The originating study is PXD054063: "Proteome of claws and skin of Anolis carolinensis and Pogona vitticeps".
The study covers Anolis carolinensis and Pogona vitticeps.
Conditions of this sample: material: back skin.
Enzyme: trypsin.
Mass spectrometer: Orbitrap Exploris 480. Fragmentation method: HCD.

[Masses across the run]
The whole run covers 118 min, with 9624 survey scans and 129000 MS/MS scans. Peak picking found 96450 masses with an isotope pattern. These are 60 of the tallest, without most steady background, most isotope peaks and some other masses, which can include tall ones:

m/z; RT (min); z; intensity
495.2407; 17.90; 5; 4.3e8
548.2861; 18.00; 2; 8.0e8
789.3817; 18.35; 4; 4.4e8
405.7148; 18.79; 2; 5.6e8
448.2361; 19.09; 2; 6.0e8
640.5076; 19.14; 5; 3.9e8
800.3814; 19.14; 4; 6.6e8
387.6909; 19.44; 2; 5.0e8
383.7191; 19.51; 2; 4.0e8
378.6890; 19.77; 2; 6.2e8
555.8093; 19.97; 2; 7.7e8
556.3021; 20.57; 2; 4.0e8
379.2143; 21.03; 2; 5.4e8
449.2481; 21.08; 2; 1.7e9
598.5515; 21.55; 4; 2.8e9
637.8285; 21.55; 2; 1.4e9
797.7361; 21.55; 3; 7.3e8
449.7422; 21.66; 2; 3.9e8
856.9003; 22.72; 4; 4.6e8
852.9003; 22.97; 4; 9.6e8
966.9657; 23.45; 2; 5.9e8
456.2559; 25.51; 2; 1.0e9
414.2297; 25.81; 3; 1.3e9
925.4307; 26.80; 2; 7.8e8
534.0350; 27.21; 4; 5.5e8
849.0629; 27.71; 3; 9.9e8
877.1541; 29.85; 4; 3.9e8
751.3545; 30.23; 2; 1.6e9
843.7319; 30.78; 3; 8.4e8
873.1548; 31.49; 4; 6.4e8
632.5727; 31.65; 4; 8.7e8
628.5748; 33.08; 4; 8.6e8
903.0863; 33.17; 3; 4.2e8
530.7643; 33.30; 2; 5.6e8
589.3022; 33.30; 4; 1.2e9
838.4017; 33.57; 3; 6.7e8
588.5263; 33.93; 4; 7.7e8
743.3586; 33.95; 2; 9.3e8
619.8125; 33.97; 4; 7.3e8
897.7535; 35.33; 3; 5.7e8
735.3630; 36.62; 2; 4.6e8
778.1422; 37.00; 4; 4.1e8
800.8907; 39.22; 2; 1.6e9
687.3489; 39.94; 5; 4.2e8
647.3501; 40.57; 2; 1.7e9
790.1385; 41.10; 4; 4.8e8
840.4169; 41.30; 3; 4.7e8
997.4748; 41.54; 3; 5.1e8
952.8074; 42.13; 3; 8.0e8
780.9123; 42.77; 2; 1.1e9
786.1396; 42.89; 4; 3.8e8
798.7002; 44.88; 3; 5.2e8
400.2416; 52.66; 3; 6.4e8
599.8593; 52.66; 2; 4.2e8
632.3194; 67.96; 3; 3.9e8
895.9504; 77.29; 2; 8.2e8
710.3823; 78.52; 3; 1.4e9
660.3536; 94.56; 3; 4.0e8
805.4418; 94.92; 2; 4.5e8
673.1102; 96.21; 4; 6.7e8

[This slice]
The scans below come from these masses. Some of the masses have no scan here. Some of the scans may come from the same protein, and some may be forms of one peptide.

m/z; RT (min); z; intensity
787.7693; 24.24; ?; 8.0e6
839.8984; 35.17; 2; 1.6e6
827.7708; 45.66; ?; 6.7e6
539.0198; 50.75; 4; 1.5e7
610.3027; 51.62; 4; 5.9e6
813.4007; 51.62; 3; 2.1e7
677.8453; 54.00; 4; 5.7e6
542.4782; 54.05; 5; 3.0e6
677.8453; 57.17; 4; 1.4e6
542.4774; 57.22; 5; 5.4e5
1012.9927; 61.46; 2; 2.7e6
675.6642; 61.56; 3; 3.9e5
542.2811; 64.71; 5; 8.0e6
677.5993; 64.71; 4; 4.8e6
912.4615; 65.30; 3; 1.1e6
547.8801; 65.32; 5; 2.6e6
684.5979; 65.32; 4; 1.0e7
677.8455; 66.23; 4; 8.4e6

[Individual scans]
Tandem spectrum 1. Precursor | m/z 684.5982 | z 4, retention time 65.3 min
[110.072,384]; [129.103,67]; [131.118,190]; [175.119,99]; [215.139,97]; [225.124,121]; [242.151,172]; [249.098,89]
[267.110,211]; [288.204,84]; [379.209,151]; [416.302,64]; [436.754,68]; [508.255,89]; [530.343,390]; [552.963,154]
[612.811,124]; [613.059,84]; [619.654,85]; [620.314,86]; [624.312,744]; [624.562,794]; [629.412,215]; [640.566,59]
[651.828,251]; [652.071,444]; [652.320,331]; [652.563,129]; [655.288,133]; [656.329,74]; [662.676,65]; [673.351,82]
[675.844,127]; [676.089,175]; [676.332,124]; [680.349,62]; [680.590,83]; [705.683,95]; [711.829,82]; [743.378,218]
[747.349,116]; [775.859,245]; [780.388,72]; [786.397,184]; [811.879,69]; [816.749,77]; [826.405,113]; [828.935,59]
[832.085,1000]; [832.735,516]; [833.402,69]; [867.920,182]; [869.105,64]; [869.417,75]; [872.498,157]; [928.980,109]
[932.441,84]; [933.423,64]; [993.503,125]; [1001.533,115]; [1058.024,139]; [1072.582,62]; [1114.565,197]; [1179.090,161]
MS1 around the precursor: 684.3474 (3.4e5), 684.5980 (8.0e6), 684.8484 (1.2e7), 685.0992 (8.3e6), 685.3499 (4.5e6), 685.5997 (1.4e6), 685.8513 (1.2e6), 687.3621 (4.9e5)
Leading candidate: IQHELEEAEERADIAES[+27.9949]QVNKLR
Est. probability: 90%
Other possibilities: -
Identified fragments: 832.09 [y21^3+]; 624.56 [y21^4+ iso1]; 624.31 [y21^4+]; 530.34 [y4]; 110.07 [immonium H]; 775.86 [b13^2+]; 743.38 [y19^3+]; 629.41 [y5]; 267.11 [int HE]; 1114.57 [y19^2+]; 786.40 [y20^3+]; 867.92 [b15^2+]; 242.15 [b2]; 1179.09 [y20^2+]; 872.50 [y7]; 552.96 [y14^3+]; 379.21 [b3]; 1058.02 [y18^2+]; 993.50 [y17^2+]; 225.12 [b2-17]; 1001.53 [y8]; 928.98 [y16^2+]; 175.12 [y1]; 705.68 [y18^3+]; 249.10 [int HE-18]; 508.26 [b4]; 619.65 [y16^3+]; 288.20 [y2]; 932.44 [b16^2+]; 656.33 [y22^4+]; 436.75 [y7^2+]; 662.68 [y17^3+]; 933.42 [b8-17]; 416.30 [y3]; 1072.58 [y9]; 680.35 [prec-17^4+]; 828.94 [y14^2+]

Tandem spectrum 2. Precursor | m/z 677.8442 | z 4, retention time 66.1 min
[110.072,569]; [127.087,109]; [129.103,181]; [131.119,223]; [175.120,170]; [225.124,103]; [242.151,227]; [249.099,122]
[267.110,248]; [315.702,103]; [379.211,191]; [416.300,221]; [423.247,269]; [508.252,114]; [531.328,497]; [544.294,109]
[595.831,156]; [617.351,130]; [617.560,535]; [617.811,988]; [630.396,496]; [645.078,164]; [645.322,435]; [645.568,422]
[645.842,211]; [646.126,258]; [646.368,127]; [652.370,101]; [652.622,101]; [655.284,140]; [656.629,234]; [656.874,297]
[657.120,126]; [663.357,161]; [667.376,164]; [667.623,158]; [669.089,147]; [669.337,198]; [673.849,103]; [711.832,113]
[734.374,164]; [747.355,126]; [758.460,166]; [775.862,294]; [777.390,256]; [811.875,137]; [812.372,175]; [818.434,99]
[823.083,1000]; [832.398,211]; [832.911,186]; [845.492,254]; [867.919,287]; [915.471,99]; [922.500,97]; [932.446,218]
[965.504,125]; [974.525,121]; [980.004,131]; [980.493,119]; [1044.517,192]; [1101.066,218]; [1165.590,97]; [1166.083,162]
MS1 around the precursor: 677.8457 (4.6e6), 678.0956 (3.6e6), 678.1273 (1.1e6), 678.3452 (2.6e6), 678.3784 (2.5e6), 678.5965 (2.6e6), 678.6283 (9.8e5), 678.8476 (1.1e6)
Against scan 1, this peptide measures about 27.02 Da lighter. The peaks in common include scan 1's b2, b3, b4, b13^2+, b15^2+, b16^2+, y1 and y3. Shifted by that mass, divided by the ion's charge: that scan's y7 to 845.49, y7^2+ to 423.25, y8 to 974.53, y16^2+ to 915.47, y17^2+ to 980.00.
Leading candidate: IQHELEEAEERADIAESQVN[+0.9840]KLR
Est. probability: 98%
Other possibilities: -
Identified fragments: 823.08 [y21^3+]; 617.81 [y21^4+ iso1]; 110.07 [immonium H]; 617.56 [y21^4+]; 531.33 [y4]; 630.40 [y5]; 775.86 [b13^2+]; 867.92 [b15^2+]; 423.25 [y7^2+]; 777.39 [y20^3+]; 845.49 [y7]; 267.11 [int HE]; 242.15 [b2]; 416.30 [y3]; 932.45 [b16^2+]; 1101.07 [y19^2+]; 832.40 [b14^2+]; 1044.52 [y18^2+]; 379.21 [b3]; 175.12 [y1]; 758.46 [y6]; 734.37 [y19^3+]; 1166.08 [y20^2+ iso1]; 980.00 [y17^2+]; 249.10 [int HE-18]; 974.53 [y8]; 508.25 [b4]; 315.70 [y5^2+]; 225.12 [b2-17]; 915.47 [y16^2+]; 1165.59 [y20^2+]

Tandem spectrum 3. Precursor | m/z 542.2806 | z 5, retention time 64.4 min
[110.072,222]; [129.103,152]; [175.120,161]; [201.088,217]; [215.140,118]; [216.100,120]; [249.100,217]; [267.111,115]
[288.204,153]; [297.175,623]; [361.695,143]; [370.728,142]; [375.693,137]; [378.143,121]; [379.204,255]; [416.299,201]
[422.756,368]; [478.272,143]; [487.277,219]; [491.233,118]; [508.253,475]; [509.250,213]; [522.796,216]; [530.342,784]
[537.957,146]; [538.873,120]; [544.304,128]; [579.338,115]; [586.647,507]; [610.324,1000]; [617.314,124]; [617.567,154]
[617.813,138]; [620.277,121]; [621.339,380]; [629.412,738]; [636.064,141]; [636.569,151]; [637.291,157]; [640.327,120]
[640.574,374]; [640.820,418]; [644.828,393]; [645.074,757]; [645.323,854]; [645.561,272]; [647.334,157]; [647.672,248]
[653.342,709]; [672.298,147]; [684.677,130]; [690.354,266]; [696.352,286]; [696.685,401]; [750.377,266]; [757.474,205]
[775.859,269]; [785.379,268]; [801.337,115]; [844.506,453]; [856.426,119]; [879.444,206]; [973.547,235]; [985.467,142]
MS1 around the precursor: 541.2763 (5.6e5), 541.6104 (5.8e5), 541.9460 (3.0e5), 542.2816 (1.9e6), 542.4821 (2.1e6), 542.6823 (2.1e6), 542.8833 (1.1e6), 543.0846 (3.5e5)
Compared with scan 2, the neutral mass is about 0.98 Da lighter. The peaks in common include scan 2's b4, b13^2+, y1 and y3. Moved by the same mass, divided by the ion's charge: scan 2's y4 to 530.34, y5 to 629.41, y6 to 757.47, y7 to 844.51, y7^2+ to 422.76.
Leading candidate: IQHELEEAEERADIAESQVNKLR
Est. probability: 99%
Other possibilities: -
Identified fragments: 610.32 [y16^3+]; 530.34 [y4]; 629.41 [y5]; 653.34 [y17^3+]; 586.65 [y15^3+]; 508.25 [b4]; 844.51 [y7]; 696.69 [y18^3+ iso1]; 621.34 [b5]; 422.76 [y7^2+]; 696.35 [y18^3+]; 775.86 [b13^2+]; 750.38 [b6]; 973.55 [y8]; 110.07 [immonium H]; 487.28 [y8^2+]; 249.10 [int HE-18]; 201.09 [int EA]; 522.80 [y9^2+]; 757.47 [y6]; 416.30 [y3]; 175.12 [y1]; 288.20 [y2]; 478.27 [y8-18^2+]; 370.73 [y6-17^2+]; 375.69 [b6^2+]; 216.10 [int SQ]; 538.87 [prec-17^5+]; 267.11 [int HE]; 579.34 [y10^2+]

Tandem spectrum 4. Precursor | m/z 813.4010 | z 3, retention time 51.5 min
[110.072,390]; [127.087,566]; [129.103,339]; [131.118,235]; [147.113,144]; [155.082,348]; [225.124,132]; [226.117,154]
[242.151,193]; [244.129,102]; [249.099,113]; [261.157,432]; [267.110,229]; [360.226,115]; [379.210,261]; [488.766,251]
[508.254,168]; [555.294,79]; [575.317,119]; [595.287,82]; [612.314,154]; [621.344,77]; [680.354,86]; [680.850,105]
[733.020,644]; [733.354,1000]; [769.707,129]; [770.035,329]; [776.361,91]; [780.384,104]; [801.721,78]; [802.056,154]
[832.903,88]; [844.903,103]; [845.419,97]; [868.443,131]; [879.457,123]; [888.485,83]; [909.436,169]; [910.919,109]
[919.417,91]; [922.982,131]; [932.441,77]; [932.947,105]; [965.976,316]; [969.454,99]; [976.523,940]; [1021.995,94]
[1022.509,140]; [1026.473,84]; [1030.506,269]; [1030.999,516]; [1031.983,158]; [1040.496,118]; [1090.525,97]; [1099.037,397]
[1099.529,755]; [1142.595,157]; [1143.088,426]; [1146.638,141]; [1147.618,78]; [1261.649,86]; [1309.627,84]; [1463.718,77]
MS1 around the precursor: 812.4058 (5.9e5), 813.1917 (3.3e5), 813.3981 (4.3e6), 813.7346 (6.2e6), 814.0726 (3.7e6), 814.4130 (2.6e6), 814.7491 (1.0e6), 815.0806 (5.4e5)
Compared with scan 3, this peptide measures about 269.19 Da lighter. Recurring here: scan 3's b4 and b5. Moved by the same mass: that scan's y3 to 147.11 (y1 here), y4 to 261.16 (y2 here), y5 to 360.23 (y3 here), y7 to 575.32 (y5 here).
Leading candidate: IQHELEEAEERADIAESQVNK
Est. probability: 99%
Other possibilities: -
Identified fragments: 733.35 [b6-17]; 733.02 [y19^3+]; 1031.00 [b18-18^2+]; 261.16 [y2]; 1099.04 [y19^2+]; 110.07 [immonium H]; 129.10 [y1-18]; 965.98 [y17^2+]; 1030.51 [y18^2+]; 379.21 [b3]; 242.15 [b2]; 909.44 [y16^2+]; 508.25 [b4]; 147.11 [y1]; 225.12 [b2-17]; 575.32 [y5]; 360.23 [y3]; 680.85 [y12^2+ iso1]; 932.95 [b16^2+ iso1]; 780.38 [y14^2+]; 844.90 [y15^2+]; 244.13 [y2-17]; 1090.53 [y19-17^2+]; 1022.00 [y18-17^2+]; 680.35 [y12^2+]; 888.49 [y8]; 621.34 [b5]; 932.44 [b16^2+]

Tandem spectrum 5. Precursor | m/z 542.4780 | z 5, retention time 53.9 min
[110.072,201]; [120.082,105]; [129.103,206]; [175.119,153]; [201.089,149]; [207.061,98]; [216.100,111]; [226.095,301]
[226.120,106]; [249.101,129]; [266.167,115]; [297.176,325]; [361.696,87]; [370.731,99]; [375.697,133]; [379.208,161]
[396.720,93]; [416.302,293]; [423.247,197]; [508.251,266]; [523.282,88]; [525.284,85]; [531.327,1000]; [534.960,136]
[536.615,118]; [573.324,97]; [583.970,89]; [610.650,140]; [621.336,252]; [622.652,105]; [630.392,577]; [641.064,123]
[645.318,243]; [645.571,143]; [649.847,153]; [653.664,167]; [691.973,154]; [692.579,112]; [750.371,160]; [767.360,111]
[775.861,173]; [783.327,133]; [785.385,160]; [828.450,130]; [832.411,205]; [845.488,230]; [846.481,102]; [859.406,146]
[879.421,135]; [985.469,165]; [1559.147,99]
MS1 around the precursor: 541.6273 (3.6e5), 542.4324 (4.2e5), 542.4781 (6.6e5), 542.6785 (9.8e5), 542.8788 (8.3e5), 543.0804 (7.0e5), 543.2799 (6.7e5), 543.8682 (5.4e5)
Same neutral mass as scan 2, at another charge, but 12 min earlier. Shared peaks include scan 2's b13^2+, b14^2+, y1, y3, y4, y5, y7 and y7^2+.
Leading candidate: IQHELEEAEERADIAESQVN[+0.9840]KLR
Est. probability: 98%
Other possibilities: -
Identified fragments: 531.33 [y4]; 630.39 [y5]; 416.30 [y3]; 508.25 [b4]; 621.34 [b5]; 845.49 [y7]; 832.41 [b14^2+]; 110.07 [immonium H]; 423.25 [y7^2+]; 775.86 [b13^2+]; 653.66 [y17^3+]; 379.21 [b3]; 750.37 [b6]; 175.12 [y1]; 201.09 [int EA]; 859.41 [b15-17^2+]; 610.65 [y16^3+]; 879.42 [b7]; 375.70 [b6^2+]; 828.45 [y7-17]; 266.17 [y4^2+]; 216.10 [int SQ]; 523.28 [y9^2+]

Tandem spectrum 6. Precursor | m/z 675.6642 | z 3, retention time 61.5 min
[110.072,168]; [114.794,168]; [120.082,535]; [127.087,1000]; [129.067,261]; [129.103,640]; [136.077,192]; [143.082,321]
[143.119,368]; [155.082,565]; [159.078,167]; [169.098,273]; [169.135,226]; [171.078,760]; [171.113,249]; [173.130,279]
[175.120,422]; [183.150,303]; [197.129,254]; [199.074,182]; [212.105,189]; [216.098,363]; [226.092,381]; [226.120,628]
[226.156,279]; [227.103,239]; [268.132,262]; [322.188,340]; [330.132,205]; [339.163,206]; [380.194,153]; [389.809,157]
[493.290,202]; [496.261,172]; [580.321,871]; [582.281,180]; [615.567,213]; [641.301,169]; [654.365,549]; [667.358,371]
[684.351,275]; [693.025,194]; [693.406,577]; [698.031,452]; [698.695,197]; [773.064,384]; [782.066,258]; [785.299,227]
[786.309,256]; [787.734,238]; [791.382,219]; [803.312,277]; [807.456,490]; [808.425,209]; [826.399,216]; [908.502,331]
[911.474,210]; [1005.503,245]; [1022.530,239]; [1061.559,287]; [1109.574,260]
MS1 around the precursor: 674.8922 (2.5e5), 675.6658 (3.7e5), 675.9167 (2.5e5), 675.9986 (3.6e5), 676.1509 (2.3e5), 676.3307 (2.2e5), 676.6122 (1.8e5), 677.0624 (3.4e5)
Leading candidate: QSEEAEELSNTNLSK[+43.0058]FR
Est. probability: 90%
Other possibilities: -
Identified fragments: 580.32 [y4]; 693.41 [y5]; 120.08 [immonium F]; 807.46 [y6]; 175.12 [y1]; 216.10 [b2]; 322.19 [y2]; 908.50 [y7]; 803.31 [b7]; 1109.57 [y9]; 785.30 [b7-18]; 330.13 [int EEA]; 493.29 [y3]; 199.07 [b2-17]

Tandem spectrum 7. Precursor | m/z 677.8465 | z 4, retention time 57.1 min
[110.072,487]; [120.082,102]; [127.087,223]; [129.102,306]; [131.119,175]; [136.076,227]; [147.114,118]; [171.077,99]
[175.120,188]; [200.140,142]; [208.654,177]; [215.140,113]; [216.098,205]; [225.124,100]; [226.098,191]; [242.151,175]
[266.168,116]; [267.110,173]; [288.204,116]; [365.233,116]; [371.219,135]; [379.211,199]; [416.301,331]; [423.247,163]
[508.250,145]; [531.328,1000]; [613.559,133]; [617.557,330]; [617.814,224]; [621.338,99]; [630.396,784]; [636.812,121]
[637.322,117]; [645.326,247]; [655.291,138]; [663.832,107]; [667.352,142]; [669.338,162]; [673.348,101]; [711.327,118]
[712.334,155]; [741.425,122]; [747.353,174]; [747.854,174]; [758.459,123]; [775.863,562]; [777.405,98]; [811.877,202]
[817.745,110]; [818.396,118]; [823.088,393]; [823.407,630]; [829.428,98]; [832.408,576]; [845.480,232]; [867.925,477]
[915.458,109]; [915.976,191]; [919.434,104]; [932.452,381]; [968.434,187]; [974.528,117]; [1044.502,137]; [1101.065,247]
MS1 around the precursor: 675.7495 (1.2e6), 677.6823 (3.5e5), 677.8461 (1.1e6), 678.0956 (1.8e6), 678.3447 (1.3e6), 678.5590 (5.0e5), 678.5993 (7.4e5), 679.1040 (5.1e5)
Same neutral mass as scan 5, in a different charge state, but 3 min later. The peaks in common include that scan's b14^2+, y1, y3, y4, y4^2+, y5, y7 and y7^2+.
Leading candidate: IQHELEEAEERADIAESQVN[+0.9840]KLR
Est. probability: 98%
Other possibilities: -
Identified fragments: 531.33 [y4]; 630.40 [y5]; 823.41 [b14-18^2+]; 832.41 [b14^2+]; 775.86 [b13^2+]; 110.07 [immonium H]; 867.93 [b15^2+]; 823.09 [y21^3+]; 932.45 [b16^2+]; 416.30 [y3]; 617.56 [y21^4+]; 1101.07 [y19^2+]; 845.48 [y7]; 216.10 [int SQ]; 379.21 [b3]; 175.12 [y1]; 208.65 [y3^2+]; 242.15 [b2]; 267.11 [int HE]; 423.25 [y7^2+]; 508.25 [b4]; 200.14 [y3-17^2+]; 1044.50 [y18^2+]; 371.22 [y6-17^2+]; 758.46 [y6]; 741.43 [y6-17]; 974.53 [y8]; 288.20 [y2]; 266.17 [y4^2+]; 673.35 [prec-18^4+]; 225.12 [b2-17]; 621.34 [b5]

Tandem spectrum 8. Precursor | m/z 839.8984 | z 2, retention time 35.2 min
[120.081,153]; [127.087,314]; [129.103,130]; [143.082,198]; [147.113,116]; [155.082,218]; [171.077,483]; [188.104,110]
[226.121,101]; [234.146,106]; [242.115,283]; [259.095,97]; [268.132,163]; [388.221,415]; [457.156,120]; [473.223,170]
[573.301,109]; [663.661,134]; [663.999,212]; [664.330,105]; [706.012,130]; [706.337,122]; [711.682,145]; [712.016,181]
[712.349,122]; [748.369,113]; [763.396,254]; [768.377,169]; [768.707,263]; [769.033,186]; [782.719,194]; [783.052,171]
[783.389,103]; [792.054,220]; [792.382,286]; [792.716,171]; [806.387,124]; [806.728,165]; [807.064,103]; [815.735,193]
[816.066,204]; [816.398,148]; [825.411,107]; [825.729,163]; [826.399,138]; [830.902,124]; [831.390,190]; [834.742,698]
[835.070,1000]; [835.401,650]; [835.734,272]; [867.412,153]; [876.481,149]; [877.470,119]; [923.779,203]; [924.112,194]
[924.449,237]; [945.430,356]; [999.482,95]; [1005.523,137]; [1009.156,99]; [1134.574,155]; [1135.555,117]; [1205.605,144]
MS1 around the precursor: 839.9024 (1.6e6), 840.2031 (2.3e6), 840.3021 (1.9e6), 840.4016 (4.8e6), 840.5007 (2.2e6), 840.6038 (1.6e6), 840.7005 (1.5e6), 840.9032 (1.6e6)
Leading candidate: QSEEAEELSNTNLSK
Est. probability: 90%
Other possibilities: -
Identified fragments: 763.40 [y7]; 1134.57 [y10]; 876.48 [y8]; 1205.61 [y11]; 1005.52 [y9]; 129.10 [y1-18]; 457.16 [b4-17]; 147.11 [y1]; 188.10 [a2]; 234.15 [y2]

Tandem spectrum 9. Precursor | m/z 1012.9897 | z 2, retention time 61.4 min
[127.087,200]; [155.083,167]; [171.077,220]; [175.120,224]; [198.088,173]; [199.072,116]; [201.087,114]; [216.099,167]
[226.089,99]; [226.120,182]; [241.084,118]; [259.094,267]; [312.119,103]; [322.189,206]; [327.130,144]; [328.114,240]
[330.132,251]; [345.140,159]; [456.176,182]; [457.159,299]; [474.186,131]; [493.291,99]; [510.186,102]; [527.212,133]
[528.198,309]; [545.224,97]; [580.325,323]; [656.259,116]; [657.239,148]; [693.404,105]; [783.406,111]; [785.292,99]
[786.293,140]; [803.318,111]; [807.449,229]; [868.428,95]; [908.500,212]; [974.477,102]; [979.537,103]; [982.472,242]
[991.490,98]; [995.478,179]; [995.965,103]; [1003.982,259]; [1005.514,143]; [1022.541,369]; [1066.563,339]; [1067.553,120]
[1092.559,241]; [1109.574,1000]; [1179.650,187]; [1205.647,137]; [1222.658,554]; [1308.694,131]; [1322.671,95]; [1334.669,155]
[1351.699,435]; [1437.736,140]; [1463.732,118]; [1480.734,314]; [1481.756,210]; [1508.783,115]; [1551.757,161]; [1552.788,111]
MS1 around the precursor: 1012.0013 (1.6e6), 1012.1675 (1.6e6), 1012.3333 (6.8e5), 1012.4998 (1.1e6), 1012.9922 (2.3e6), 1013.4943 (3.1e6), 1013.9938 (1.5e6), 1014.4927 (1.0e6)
The same neutral mass as scan 6, in a different charge state and at about the same time. Recurring here: that scan's y1, y2, y3, y4, y5, y6, y7 and y9.
Leading candidate: QSEEAEELSNTNLSK[+43.0058]FR
Est. probability: 90%
Other possibilities: -
Identified fragments: 1109.57 [y9]; 1222.66 [y10]; 1351.70 [y11]; 1022.54 [y8]; 580.33 [y4]; 1480.73 [y12]; 528.20 [b5-17]; 457.16 [b4-17]; 259.09 [int EE]; 1003.98 [prec-18^2+]; 330.13 [int EEA]; 1092.56 [y9-17]; 328.11 [b3-17]; 807.45 [y6]; 175.12 [y1]; 908.50 [y7]; 322.19 [y2]; 456.18 [b4-18]; 198.09 [b2-18]; 216.10 [b2]; 345.14 [b3]; 1334.67 [y11-17]; 657.24 [b6-17]; 327.13 [b3-18]; 1005.51 [y8-17]; 786.29 [b7-17]; 1205.65 [y10-17]; 527.21 [b5-18]; 474.19 [b4]; 241.08 [int EE-18]; 1463.73 [y12-17]; 656.26 [b6-18]; 199.07 [b2-17]; 201.09 [int EA]; 803.32 [b7]; 693.40 [y5]; 312.12 [int EEA-18]; 493.29 [y3]; 785.29 [b7-18]; 545.22 [b5]

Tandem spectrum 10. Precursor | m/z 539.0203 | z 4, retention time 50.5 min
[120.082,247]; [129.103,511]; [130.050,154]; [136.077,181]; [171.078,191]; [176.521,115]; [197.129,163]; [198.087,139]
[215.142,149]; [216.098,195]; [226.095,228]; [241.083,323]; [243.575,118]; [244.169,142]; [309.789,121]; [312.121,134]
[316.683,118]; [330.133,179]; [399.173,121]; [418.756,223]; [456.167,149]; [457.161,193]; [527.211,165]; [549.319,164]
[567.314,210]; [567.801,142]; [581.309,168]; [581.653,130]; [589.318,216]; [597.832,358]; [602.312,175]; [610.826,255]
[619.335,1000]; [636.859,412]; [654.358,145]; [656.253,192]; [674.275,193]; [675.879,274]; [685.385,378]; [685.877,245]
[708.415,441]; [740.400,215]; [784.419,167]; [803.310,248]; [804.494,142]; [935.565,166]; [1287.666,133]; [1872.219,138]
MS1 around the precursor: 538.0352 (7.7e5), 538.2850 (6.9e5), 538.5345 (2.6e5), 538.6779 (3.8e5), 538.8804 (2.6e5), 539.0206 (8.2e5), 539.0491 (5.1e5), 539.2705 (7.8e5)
Leading candidate: QSEEAEELSNTNLSK[+43.0058]FRK
Est. probability: 40%
Other possibilities: -
Identified fragments: 619.34 [y10^2+]; 129.10 [y1-18]; 708.42 [y5]; 675.88 [y11^2+]; 610.83 [y10-17^2+]; 803.31 [b7]; 120.08 [immonium F]; 740.40 [y12^2+]; 216.10 [b2]; 457.16 [b4-17]; 656.25 [b6-18]; 527.21 [b5-18]; 198.09 [b2-18]

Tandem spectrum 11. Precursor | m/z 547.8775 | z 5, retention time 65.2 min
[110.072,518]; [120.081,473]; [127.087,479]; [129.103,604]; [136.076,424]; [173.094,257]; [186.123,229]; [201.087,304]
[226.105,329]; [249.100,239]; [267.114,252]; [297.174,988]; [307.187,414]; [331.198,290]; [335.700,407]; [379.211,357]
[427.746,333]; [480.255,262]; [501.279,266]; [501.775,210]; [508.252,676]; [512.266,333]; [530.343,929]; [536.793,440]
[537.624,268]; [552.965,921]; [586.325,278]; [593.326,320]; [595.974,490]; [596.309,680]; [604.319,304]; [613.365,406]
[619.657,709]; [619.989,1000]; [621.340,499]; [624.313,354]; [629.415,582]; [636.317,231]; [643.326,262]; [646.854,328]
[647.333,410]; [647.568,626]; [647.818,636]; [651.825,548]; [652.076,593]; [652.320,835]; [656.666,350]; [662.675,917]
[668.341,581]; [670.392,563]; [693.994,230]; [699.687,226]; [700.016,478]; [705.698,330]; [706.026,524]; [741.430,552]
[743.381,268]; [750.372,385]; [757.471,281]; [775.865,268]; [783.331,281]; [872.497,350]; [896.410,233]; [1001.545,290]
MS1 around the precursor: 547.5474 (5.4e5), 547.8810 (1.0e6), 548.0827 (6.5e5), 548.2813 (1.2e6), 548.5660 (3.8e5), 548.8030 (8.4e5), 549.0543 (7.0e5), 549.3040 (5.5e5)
The same neutral mass as scan 1, in a different charge state and at about the same time. Shared peaks include scan 1's y5, y7, y8, y14^3+, y16^3+, y17^3+, y18^3+ and y19^3+.
Leading candidate: IQHELEEAEERADIAES[+27.9949]QVNKLR
Est. probability: 90%
Other possibilities: -
Identified fragments: 619.99 [y16^3+ iso1]; 530.34 [y4]; 552.97 [y14^3+]; 662.68 [y17^3+]; 619.66 [y16^3+]; 596.31 [y15^3+ iso1]; 508.25 [b4]; 629.42 [y5]; 706.03 [y18^3+ iso1]; 110.07 [immonium H]; 621.34 [b5]; 595.97 [y15^3+]; 536.79 [y9^2+]; 750.37 [b6]; 379.21 [b3]; 872.50 [y7]; 427.75 [y7-18^2+]; 705.70 [y18^3+]; 593.33 [y10^2+]; 604.32 [b5-17]; 1001.55 [y8]; 757.47 [y6]; 743.38 [y19^3+]; 775.87 [b13^2+]; 501.28 [y8^2+]

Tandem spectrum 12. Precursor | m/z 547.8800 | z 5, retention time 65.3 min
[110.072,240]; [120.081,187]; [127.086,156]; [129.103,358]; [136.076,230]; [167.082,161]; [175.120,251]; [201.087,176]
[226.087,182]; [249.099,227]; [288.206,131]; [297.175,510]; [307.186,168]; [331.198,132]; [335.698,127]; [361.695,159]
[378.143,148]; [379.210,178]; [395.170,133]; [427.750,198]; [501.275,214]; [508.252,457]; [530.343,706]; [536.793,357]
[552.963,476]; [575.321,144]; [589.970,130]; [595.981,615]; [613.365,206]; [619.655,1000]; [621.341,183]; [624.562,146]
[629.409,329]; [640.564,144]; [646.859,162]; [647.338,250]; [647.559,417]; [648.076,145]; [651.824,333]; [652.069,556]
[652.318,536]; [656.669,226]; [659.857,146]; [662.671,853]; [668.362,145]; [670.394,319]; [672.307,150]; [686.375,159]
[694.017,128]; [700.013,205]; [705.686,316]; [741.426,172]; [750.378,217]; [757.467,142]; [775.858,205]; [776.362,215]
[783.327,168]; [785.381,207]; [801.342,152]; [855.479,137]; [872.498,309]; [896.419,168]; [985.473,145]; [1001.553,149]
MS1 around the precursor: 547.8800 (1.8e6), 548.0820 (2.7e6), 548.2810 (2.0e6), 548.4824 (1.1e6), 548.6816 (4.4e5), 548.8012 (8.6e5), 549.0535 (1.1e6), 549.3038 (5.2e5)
The same neutral mass as scan 1, in a different charge state and at about the same time. The peaks in common include scan 1's y4, y5, y7, y8, y14^3+, y16^3+, y17^3+ and y18^3+.
Leading candidate: IQHELEEAEERADIAES[+27.9949]QVNKLR
Est. probability: 90%
Other possibilities: -
Identified fragments: 619.66 [y16^3+]; 662.67 [y17^3+]; 530.34 [y4]; 595.98 [y15^3+]; 552.96 [y14^3+]; 508.25 [b4]; 536.79 [y9^2+]; 629.41 [y5]; 705.69 [y18^3+]; 872.50 [y7]; 175.12 [y1]; 110.07 [immonium H]; 750.38 [b6]; 776.36 [b13^2+ iso1]; 501.28 [y8^2+]; 775.86 [b13^2+]; 427.75 [y7-18^2+]; 621.34 [b5]; 379.21 [b3]; 201.09 [int EA]; 686.38 [y12^2+]; 1001.55 [y8]; 757.47 [y6]; 855.48 [y7-17]; 395.17 [int QHE]; 288.21 [y2]

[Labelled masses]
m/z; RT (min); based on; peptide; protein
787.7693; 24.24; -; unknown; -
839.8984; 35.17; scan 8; QSEEAEELSNTNLSK; Myosin-4-like (A0ABM5FMB9)
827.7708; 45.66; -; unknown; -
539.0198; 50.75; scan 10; QSEEAEELSNTNLSK[+43.0058]FRK (only a guess); Myosin-4-like (A0ABM5FMB9), if the peptide is right
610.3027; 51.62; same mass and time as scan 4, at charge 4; IQHELEEAEERADIAESQVNK; Myosin-4-like (A0ABM5FMB9)
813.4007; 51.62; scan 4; IQHELEEAEERADIAESQVNK; Myosin-4-like (A0ABM5FMB9)
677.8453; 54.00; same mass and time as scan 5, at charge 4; IQHELEEAEERADIAESQVN[+0.9840]KLR; Myosin-4-like (A0ABM5FMB9)
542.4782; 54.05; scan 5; IQHELEEAEERADIAESQVN[+0.9840]KLR; Myosin-4-like (A0ABM5FMB9)
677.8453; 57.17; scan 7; IQHELEEAEERADIAESQVN[+0.9840]KLR; Myosin-4-like (A0ABM5FMB9)
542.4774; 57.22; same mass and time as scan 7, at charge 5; IQHELEEAEERADIAESQVN[+0.9840]KLR; Myosin-4-like (A0ABM5FMB9)
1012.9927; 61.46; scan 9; QSEEAEELSNTNLSK[+43.0058]FR; Myosin-4-like (A0ABM5FMB9)
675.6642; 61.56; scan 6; QSEEAEELSNTNLSK[+43.0058]FR; Myosin-4-like (A0ABM5FMB9)
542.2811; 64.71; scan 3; IQHELEEAEERADIAESQVNKLR; Myosin-4-like (A0ABM5FMB9)
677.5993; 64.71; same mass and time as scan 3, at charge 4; IQHELEEAEERADIAESQVNKLR; Myosin-4-like (A0ABM5FMB9)
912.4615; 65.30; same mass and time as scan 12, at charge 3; IQHELEEAEERADIAES[+27.9949]QVNKLR; Myosin-4-like (A0ABM5FMB9)
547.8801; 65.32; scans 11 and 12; IQHELEEAEERADIAES[+27.9949]QVNKLR; Myosin-4-like (A0ABM5FMB9)
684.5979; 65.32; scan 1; IQHELEEAEERADIAES[+27.9949]QVNKLR; Myosin-4-like (A0ABM5FMB9)
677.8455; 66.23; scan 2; IQHELEEAEERADIAESQVN[+0.9840]KLR; Myosin-4-like (A0ABM5FMB9)

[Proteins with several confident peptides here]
- Scans 1, 2, 3, 4, 5, 6, 7, 8, 9, 11 and 12: 4 peptides of Myosin-4-like (LOC110075058, A0ABM5FMB9). These scans cover residues 1882-1898 and 1900-1922 of its 1936 residues. Scan 10 may belong here too.